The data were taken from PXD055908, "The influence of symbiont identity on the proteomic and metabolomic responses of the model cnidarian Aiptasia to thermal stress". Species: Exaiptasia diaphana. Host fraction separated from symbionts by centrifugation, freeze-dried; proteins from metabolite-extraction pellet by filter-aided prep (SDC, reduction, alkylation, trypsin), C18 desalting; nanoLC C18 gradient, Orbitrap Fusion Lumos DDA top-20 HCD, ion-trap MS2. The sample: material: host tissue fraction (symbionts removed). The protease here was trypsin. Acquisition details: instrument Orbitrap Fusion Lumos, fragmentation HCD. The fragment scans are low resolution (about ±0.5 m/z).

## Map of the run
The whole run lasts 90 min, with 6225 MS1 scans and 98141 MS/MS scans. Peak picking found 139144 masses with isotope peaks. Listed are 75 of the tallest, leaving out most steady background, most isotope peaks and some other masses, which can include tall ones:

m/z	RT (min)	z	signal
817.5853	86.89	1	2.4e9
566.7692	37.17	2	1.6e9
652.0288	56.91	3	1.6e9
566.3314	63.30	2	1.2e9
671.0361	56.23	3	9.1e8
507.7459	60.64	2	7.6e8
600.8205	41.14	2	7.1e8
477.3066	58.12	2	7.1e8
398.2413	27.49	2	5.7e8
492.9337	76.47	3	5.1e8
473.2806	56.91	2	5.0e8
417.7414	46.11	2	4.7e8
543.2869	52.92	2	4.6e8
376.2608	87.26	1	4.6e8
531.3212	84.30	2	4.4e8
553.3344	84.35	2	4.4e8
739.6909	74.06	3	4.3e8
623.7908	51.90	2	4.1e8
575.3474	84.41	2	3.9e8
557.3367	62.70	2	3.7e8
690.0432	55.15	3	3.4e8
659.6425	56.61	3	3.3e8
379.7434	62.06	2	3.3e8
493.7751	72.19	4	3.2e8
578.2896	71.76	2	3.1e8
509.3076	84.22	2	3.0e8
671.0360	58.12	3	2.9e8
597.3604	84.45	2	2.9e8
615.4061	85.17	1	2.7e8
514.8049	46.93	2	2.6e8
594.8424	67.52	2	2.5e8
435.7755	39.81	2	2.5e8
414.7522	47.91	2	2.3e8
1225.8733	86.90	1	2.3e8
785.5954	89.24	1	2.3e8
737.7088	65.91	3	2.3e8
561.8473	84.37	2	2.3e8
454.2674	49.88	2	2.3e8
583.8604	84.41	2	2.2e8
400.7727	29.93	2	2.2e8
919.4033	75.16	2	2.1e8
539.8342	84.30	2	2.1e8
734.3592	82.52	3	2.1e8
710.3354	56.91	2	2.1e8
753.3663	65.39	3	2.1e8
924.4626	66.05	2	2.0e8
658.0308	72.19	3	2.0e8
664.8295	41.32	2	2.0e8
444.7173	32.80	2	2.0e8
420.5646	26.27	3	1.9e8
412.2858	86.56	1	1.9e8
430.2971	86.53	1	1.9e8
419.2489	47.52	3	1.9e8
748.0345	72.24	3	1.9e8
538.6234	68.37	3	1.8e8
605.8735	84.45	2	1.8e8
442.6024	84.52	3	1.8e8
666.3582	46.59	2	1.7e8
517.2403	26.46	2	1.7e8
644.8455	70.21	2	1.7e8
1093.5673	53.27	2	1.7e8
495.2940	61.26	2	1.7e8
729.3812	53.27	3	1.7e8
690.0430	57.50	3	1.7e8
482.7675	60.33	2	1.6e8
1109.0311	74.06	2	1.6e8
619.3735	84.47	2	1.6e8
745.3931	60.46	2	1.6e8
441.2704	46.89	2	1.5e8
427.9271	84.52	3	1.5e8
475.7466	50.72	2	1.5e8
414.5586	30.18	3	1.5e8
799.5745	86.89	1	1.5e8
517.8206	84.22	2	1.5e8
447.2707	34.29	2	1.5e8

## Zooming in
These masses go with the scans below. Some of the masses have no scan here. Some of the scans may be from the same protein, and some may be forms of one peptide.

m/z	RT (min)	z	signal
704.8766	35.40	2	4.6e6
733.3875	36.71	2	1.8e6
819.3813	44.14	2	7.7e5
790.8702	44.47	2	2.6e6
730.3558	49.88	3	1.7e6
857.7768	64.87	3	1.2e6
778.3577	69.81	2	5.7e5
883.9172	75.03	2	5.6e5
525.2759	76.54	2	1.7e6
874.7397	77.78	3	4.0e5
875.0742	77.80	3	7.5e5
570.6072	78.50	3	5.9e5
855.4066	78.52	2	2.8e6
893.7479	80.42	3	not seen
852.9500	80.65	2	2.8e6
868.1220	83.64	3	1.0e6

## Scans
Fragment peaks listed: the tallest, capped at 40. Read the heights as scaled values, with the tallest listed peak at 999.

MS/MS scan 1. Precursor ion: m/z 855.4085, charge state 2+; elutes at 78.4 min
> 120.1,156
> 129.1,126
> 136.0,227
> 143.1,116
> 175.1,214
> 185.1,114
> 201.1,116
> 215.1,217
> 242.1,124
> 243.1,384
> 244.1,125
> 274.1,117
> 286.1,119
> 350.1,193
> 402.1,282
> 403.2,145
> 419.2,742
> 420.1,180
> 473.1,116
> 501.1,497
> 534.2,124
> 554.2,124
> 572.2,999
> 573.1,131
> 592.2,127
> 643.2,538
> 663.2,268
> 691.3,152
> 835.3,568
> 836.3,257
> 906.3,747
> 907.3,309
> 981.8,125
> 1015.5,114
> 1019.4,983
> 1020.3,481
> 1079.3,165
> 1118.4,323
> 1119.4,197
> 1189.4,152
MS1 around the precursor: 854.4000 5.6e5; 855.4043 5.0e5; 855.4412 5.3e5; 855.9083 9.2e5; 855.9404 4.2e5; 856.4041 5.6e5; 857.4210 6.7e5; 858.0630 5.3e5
Possible identities:
1) LEYDAVLAGDEDPFR, very high
Protein: Uncharacterized protein (A0A913YB59)
Assigned peaks:
imm F	120.1
imm Y	136.0
y1	175.1
a2	215.1
b2	243.1
y3-NH3	402.1
y3	419.2
y3 isotope	420.1
y4	534.2
b5	592.2
y5	663.2
b6	691.3
y7	835.3
y7 isotope	836.3
y8	906.3
y8 isotope	907.3
y9	1019.4
y9 isotope	1020.3
y10	1118.4
y10 isotope	1119.4
y11	1189.4

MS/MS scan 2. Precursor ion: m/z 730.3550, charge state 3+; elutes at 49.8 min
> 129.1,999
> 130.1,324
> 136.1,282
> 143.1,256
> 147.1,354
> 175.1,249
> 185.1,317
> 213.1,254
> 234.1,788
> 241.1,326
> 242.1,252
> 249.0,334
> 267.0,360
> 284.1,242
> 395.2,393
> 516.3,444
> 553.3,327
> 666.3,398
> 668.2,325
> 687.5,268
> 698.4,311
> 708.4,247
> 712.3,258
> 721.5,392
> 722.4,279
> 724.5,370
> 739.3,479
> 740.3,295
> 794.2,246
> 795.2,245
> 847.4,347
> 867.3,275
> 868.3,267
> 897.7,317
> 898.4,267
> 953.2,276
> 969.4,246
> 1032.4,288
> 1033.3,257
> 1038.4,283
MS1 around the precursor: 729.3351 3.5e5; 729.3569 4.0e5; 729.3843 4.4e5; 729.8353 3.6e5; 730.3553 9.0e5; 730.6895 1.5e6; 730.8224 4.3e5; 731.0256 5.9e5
Possible identities:
1) (ac)-SHQTGIQANDDLKATFADSK, very high
Protein: Twinfilin (A0A913XZK1)
Assigned peaks:
y1-H2O	129.1
y1	147.1
y3++	175.1
y2	234.1
b2-H2O or b4++	249.0
b2	267.0
y5++	284.1
b3	395.2
b5	553.3
b6	666.3
y6	668.2
y19+++	687.5
y13++	698.4
precursor-H2O+++	724.5
y7	739.3
y7 isotope	740.3
y16++	847.4
y8	867.3
y17++	898.4
b18-H2O++	969.4

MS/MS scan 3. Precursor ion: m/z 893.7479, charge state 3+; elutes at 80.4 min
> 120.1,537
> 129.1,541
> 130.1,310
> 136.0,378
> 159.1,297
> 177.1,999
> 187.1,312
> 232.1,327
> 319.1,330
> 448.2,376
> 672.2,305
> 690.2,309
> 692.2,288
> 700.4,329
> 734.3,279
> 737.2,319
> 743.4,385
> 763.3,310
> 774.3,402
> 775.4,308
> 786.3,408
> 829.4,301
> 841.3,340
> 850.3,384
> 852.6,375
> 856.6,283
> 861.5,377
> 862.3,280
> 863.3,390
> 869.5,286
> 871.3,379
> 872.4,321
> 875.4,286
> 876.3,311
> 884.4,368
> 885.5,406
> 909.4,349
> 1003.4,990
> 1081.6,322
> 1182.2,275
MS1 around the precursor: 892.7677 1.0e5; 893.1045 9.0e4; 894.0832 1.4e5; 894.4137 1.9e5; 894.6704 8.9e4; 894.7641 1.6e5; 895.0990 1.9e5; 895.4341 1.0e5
Possible identities:
1) (cam)-FNEANTQGGDSVLDKEEFAEFFK, low
Protein: Phosphoinositide phospholipase C (A0A913YHB3), if the peptide is right
Assigned peaks:
imm F	120.1
y1-H2O	129.1
a1	177.1
b2	319.1
b3	448.2
b6	734.3
y14++	852.6
y16++	909.4

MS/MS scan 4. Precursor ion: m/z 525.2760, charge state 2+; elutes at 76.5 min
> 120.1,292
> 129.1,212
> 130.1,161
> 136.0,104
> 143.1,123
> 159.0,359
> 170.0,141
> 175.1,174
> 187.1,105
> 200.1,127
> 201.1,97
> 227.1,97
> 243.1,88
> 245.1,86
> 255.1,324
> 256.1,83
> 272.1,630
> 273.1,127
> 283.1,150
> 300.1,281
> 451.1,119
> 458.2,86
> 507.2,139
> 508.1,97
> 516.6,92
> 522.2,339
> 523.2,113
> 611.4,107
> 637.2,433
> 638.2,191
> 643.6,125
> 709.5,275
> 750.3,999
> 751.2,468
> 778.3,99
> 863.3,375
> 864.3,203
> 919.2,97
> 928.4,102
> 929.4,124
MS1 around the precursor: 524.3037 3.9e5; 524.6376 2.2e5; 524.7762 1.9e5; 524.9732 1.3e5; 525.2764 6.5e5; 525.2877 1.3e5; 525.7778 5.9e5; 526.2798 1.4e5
Possible identities:
1) WLIDAFER, very high
Protein: Phosphoinositide phospholipase C (A0A913YHB3)
Assigned peaks:
imm F	120.1
y1	175.1
a2	272.1
b2	300.1
y3	451.1
y4	522.2
y4 isotope	523.2
y5	637.2
y5 isotope	638.2
y6	750.3
y6 isotope	751.2
y7	863.3
y7 isotope	864.3

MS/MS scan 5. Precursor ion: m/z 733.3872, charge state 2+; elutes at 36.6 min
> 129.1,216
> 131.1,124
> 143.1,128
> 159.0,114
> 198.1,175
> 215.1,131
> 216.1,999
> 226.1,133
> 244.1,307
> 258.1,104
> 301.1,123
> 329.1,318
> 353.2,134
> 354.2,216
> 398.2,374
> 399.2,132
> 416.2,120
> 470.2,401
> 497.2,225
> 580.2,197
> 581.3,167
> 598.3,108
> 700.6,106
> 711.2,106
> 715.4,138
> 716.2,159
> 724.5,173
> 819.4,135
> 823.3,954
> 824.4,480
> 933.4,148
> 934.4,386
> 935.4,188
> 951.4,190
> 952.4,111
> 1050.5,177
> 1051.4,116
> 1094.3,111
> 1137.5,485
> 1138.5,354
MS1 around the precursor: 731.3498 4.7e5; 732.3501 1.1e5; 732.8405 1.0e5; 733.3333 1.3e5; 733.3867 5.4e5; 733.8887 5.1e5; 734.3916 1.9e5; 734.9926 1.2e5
Possible identities:
1) (cam)-TGISVQPQQPEPK, high
Protein: Uncharacterized protein (A0A913YSV5)
Assigned peaks:
y1-H2O	129.1
a1	131.1
b1	159.0
b2-H2O	198.1
b2	216.1
y2-H2O	226.1
y2	244.1
a3	301.1
b3	329.1
b4-H2O	398.2
b4-H2O isotope	399.2
b4	416.2
y4	470.2
b5-H2O	497.2
y5-H2O	580.2
y5	598.3
precursor-H2O++	724.5
y7	823.3
y7 isotope	824.4
y8-H2O	933.4
y8-NH3	934.4
y8-NH3 isotope	935.4
y8	951.4
y8 isotope	952.4
y9	1050.5
y9 isotope	1051.4
y10	1137.5
y10 isotope	1138.5

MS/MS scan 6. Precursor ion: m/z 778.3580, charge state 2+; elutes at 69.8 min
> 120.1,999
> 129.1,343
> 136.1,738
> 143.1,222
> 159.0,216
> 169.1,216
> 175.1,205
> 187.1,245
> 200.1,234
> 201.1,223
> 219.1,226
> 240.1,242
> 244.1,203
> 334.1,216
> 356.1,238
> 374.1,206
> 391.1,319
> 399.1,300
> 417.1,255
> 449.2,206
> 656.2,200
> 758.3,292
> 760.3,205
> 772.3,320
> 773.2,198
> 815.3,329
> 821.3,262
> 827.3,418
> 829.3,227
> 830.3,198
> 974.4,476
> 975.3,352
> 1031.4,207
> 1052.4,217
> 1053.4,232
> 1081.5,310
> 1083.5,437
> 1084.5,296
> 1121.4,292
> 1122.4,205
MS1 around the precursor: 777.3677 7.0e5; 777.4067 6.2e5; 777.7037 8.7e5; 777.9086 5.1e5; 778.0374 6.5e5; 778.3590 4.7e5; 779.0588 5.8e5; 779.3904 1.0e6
Possible identities:
1) EGFTFFTNYSSQK, high
Protein: Pyridoxine-5'-phosphate oxidase (A0A913WPT5)
Assigned peaks:
imm F	120.1
y1-H2O	129.1
imm Y	136.1
a2	159.0
b2-H2O	169.1
b2	187.1
b3	334.1
b4-H2O	417.1
y4	449.2
y7	827.3
y8	974.4
y8 isotope	975.3
y9	1121.4
y9 isotope	1122.4

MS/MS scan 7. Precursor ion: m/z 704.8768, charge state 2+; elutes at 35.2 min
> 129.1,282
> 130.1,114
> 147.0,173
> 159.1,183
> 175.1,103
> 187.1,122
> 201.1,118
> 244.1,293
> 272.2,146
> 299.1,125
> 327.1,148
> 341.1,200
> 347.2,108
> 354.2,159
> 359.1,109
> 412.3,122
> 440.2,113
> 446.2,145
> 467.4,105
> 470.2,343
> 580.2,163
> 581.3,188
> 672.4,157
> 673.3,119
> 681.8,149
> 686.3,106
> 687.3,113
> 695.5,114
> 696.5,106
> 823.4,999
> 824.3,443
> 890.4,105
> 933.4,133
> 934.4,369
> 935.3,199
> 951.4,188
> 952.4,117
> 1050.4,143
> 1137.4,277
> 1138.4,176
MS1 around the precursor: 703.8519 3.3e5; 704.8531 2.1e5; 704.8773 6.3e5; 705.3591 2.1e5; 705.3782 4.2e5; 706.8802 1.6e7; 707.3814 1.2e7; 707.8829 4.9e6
Relative to scan 5, this peptide measures about 57.02 Da lighter. Shared peaks include that scan's y4, y7, y8, y9 and y10. Moved by the same mass: scan 5's b2 to 159.1, b3 to 272.2, b4 to 359.1.
Possible identities:
1) TGISVQPQQPEPK, very high
Protein: Uncharacterized protein (A0A913YSV5)
Assigned peaks:
y1-H2O	129.1
y1	147.0
b2	159.1
y2 or a3	244.1
b3	272.2
b4-H2O	341.1
b4	359.1
y7++	412.3
b5-H2O	440.2
y8-H2O++	467.4
y4	470.2
y5-H2O	580.2
y7	823.4
y7 isotope	824.3
y8-H2O	933.4
y8-NH3	934.4
y8-NH3 isotope	935.3
y8	951.4
y8 isotope	952.4
y9	1050.4
y10	1137.4
y10 isotope	1138.4

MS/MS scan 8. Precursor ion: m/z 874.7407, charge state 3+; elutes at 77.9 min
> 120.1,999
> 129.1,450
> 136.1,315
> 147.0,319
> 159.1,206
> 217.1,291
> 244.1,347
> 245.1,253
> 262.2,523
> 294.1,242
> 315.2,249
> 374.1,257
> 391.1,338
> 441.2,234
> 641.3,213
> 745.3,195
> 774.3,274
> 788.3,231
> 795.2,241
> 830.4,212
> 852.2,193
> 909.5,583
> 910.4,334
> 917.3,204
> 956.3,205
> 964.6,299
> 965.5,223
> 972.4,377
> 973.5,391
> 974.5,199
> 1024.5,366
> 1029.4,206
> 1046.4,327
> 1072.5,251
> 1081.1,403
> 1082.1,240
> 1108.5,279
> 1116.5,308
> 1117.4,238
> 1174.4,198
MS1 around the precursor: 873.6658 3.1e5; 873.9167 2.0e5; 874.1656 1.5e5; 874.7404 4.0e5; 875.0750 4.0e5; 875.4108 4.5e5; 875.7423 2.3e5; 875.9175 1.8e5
Possible identities:
1) FNEANTQGGDSVLDKEEFAEFFK, very high
Protein: Phosphoinositide phospholipase C (A0A913YHB3)
Assigned peaks:
imm F	120.1
y1-H2O	129.1
y1	147.0
b2-H2O	244.1
b2	262.2
y2	294.1
b3-NH3	374.1
b3	391.1
y3	441.2
y5	641.3
y6 or b7-NH3	788.3
y13++	795.2
y14++	852.2
y16++	909.5
y7	917.3
y17-H2O++	964.6
y17++	973.5
y18++	1024.5
y8-NH3	1029.4
y8	1046.4
y19-NH3++ or y19-H2O++	1072.5
y19++	1081.1
y20++	1116.5

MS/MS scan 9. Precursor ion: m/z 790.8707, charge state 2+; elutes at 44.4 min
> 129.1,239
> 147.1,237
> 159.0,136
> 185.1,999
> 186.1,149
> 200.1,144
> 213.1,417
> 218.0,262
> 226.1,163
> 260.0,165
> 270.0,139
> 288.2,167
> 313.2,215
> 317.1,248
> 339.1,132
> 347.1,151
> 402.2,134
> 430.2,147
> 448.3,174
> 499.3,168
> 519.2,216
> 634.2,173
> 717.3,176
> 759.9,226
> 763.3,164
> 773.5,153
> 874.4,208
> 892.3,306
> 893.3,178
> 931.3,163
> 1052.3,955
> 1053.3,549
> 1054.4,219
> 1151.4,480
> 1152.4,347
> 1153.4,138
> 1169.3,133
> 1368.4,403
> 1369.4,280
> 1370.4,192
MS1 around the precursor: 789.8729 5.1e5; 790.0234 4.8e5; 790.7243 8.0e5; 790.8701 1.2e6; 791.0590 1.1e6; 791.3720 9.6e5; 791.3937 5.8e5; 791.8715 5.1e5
Possible identities:
1) IVGC(cam)VC(cam)EEDATSIK, very high
Protein: Uncharacterized protein (A0A913YB59)
Assigned peaks:
y1-H2O	129.1
y1	147.1
a2	185.1
b2	213.1
y2	260.0
b3	270.0
y3	347.1
a4	402.2
b4	430.2
y4	448.3
y5	519.2
y6	634.2
y7	763.3
y8-H2O	874.4
y8	892.3
y8 isotope	893.3
y9	1052.3
y9 isotope	1053.3
y10	1151.4
y10 isotope	1152.4
y12	1368.4
y12 isotope	1369.4

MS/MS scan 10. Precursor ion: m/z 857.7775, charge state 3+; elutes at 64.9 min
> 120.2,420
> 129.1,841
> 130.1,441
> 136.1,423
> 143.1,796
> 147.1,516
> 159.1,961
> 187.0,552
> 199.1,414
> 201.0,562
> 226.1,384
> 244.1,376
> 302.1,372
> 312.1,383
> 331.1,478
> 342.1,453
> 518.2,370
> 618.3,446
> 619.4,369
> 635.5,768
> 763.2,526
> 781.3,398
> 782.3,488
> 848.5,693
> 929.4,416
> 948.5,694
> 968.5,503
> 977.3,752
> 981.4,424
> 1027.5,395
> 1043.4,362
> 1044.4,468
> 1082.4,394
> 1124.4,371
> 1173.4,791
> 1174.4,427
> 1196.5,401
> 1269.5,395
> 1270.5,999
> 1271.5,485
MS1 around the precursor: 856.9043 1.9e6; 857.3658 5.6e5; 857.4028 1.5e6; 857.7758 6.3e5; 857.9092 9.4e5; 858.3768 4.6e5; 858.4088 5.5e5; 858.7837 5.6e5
Possible identities:
1) (cam)-LEM(ox)ATGPPGTLEKPTIVPSAFGER, very low
2) LE(cam)M(ox)ATGPPGTLEKPTIVPSAFGER, very low
Same sequence; the site is what is uncertain.
Protein: Uncharacterized protein (A0A913YB59), if the peptide is right
Assigned peaks, taking the likeliest candidate:
imm F	120.2
a1	143.1
b4	518.2
b12++	635.5
y7	763.2
y18++	948.5
y19++	977.3
y20++	1027.5
y11	1173.4
y11 isotope	1174.4
b12	1270.5
b12 isotope	1271.5

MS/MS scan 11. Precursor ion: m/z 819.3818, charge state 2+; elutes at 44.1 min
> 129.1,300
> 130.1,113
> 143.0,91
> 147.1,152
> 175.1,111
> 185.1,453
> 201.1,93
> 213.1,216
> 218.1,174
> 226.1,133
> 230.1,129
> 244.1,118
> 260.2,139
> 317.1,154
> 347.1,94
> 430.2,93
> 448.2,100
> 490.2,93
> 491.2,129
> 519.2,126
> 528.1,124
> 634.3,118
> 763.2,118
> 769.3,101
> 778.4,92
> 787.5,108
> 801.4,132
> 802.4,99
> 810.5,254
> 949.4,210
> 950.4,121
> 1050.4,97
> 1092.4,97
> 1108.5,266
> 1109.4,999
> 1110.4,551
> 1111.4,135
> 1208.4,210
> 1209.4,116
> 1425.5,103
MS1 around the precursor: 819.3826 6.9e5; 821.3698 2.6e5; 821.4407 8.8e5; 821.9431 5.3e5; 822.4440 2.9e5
Possible identities:
1) IVGC(cam)VC(cam)E(cam)EDATSIK, very low
2) IVGC(cam)VC(cam)EE(cam)DATSIK, very low
Same sequence; the site is what is uncertain.
Protein: Uncharacterized protein (A0A913YB59), if the peptide is right
Assigned peaks, taking the likeliest candidate:
y1-H2O	129.1
y1	147.1
a2	185.1
b2	213.1
y2	260.2
y3	347.1
b4 or y4-H2O	430.2
y4	448.2
y5	519.2
y6	634.3
y7	763.2
precursor-H2O++	810.5
y8	949.4
y8 isotope	950.4
y9-NH3	1092.4
y9	1109.4
y9 isotope	1110.4
y10	1208.4
y10 isotope	1209.4
y12	1425.5

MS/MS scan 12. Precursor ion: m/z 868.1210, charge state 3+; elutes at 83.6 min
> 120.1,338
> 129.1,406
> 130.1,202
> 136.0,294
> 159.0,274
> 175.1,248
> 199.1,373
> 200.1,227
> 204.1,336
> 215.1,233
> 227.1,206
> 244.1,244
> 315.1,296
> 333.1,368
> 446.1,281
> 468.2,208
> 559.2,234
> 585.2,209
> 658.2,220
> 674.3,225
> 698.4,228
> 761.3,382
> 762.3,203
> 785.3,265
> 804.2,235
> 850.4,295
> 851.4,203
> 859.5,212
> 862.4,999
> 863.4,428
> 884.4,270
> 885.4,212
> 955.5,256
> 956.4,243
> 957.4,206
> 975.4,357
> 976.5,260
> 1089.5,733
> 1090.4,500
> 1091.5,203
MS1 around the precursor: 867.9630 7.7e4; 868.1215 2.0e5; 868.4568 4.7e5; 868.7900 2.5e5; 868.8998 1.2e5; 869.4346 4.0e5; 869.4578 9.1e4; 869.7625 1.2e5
Possible identities:
1) LIDKDLSVAGGDDTLNLTSDLIEGK, very high
Protein: MPN domain-containing protein (A0A913XV58)
Assigned peaks:
a2	199.1
y2	204.1
b2	227.1
y3-H2O	315.1
y3	333.1
y4	446.1
y5	559.2
b5	585.2
y6	674.3
b6	698.4
y7	761.3
y7 isotope	762.3
b7	785.3
y8	862.4
y8 isotope	863.4
b8	884.4
b9	955.5
y9	975.4
y9 isotope	976.5
y10	1089.5
y10 isotope	1090.4

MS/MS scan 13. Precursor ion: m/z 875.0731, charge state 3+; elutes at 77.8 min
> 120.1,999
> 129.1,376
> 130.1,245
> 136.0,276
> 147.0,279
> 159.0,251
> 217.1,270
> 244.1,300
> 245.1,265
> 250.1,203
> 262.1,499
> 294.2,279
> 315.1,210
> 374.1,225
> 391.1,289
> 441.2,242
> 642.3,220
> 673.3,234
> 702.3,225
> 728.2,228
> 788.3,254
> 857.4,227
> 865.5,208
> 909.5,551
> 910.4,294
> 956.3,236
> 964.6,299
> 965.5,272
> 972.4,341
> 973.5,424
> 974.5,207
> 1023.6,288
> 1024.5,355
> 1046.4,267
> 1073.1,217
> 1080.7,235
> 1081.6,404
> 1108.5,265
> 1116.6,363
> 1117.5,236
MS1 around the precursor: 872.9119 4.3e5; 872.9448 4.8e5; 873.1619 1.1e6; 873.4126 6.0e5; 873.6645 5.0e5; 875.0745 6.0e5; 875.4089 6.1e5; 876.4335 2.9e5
Possible identities:
1) FNEANTQGGDSVLDKEEFAEFFK with an M+1 precursor, very high
Protein: Phosphoinositide phospholipase C (A0A913YHB3)
Assigned peaks:
imm F	120.1
y1-H2O	129.1
y1	147.0
b2-H2O	244.1
b2	262.1
y2	294.2
b3-NH3	374.1
b3	391.1
y3	441.2
y11++	702.3
y6	788.3
y16++	909.5
y17-H2O++	964.6
y17++	973.5
y18++	1024.5
y8	1046.4
y20++	1116.6

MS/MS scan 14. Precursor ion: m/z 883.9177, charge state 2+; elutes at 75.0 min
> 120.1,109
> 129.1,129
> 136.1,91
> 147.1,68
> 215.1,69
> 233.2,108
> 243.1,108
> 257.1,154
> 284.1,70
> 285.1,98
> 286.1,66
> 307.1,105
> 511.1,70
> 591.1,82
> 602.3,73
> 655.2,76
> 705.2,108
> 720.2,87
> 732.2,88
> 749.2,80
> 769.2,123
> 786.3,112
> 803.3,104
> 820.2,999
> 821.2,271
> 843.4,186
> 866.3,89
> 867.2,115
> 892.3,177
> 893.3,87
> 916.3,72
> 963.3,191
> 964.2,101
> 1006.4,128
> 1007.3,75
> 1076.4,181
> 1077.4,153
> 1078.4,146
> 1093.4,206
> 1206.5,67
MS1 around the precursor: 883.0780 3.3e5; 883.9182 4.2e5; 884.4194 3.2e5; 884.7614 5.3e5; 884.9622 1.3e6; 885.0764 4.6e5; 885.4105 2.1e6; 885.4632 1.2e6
Possible identities:
1) LEYDAVLAGDED(cam)PFR, very low
2) LEYDAVLAGDE(cam)DPFR, very low
Same sequence; the site is what is uncertain.
Protein: Uncharacterized protein (A0A913YB59), if the peptide is right
Assigned peaks, taking the likeliest candidate:
imm F	120.1
imm Y	136.1
a2	215.1
b2	243.1
y4	591.1
y5	720.2
b7-H2O	786.3
y7	892.3
y7 isotope	893.3
y8	963.3
y8 isotope	964.2
y9	1076.4
y9 isotope	1077.4

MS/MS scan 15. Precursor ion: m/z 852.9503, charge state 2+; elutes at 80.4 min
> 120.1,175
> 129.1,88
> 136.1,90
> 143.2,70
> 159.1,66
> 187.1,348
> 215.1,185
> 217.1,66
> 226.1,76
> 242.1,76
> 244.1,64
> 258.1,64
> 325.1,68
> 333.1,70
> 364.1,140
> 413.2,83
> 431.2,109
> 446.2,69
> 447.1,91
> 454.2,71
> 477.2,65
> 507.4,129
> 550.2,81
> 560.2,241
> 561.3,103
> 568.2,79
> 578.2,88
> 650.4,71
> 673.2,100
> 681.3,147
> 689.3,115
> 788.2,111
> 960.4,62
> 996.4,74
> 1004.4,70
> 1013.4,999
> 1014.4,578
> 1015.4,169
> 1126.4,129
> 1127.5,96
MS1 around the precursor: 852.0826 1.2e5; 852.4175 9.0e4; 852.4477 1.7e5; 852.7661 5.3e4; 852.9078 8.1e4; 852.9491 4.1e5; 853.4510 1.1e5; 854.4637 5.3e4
Possible identities:
1) TITDFLPQVENIGEK with an M+1 precursor, very high
Protein: carbonic anhydrase (A0A913XV47)
Assigned peaks:
imm F	120.1
y1-H2O	129.1
a2	187.1
b2	215.1
y2-H2O	258.1
y3	333.1
b4-H2O	413.2
b4	431.2
y4	446.2
y9++	507.4
a5	550.2
y5 or b5-H2O	560.2
b5	578.2
b6-H2O	673.2
y6	689.3
y7 or b7	788.2
y9-NH3	996.4
y9	1013.4
y9 isotope	1014.4
y10	1126.4

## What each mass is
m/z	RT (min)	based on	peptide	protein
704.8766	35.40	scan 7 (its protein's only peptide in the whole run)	TGISVQPQQPEPK	Uncharacterized protein (A0A913YSV5) (rests on one peptide)
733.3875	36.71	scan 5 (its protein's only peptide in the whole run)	(cam)-TGISVQPQQPEPK	Uncharacterized protein (A0A913YSV5) (rests on one peptide)
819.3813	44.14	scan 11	IVGC(cam)VC(cam)E(cam)EDATSIK (only a guess)	Uncharacterized protein (A0A913YB59), if the peptide is right
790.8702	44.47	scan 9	IVGC(cam)VC(cam)EEDATSIK	Uncharacterized protein (A0A913YB59)
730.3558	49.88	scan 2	(ac)-SHQTGIQANDDLKATFADSK	Twinfilin (A0A913XZK1)
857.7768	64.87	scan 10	(cam)-LEM(ox)ATGPPGTLEKPTIVPSAFGER (only a guess)	Uncharacterized protein (A0A913YB59), if the peptide is right
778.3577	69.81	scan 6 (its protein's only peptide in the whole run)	EGFTFFTNYSSQK	Pyridoxine-5'-phosphate oxidase (A0A913WPT5) (rests on one peptide)
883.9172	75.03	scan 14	LEYDAVLAGDED(cam)PFR (only a guess)	Uncharacterized protein (A0A913YB59), if the peptide is right
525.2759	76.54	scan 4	WLIDAFER	Phosphoinositide phospholipase C (A0A913YHB3)
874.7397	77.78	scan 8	FNEANTQGGDSVLDKEEFAEFFK	Phosphoinositide phospholipase C (A0A913YHB3)
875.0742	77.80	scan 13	FNEANTQGGDSVLDKEEFAEFFK with an M+1 precursor	Phosphoinositide phospholipase C (A0A913YHB3)
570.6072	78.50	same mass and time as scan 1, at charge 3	LEYDAVLAGDEDPFR	Uncharacterized protein (A0A913YB59)
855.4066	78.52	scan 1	LEYDAVLAGDEDPFR	Uncharacterized protein (A0A913YB59)
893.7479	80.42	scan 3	(cam)-FNEANTQGGDSVLDKEEFAEFFK (only a guess)	Phosphoinositide phospholipase C (A0A913YHB3), if the peptide is right
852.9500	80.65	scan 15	TITDFLPQVENIGEK with an M+1 precursor	carbonic anhydrase (A0A913XV47)
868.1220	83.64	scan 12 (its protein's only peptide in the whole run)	LIDKDLSVAGGDDTLNLTSDLIEGK	MPN domain-containing protein (A0A913XV58) (rests on one peptide)

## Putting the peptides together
- Scans 1 and 9: 2 peptides of Uncharacterized protein (A0A913YB59). These scans cover residues 56-70 and 95-108 of its 138 residues. Scans 10, 11 and 14 may belong here too.
- Scans 4, 8 and 13: 2 peptides of Phosphoinositide phospholipase C (A0A913YHB3). These scans cover residues 143-150 and 184-206 of its 825 residues. Scan 3 may belong here too.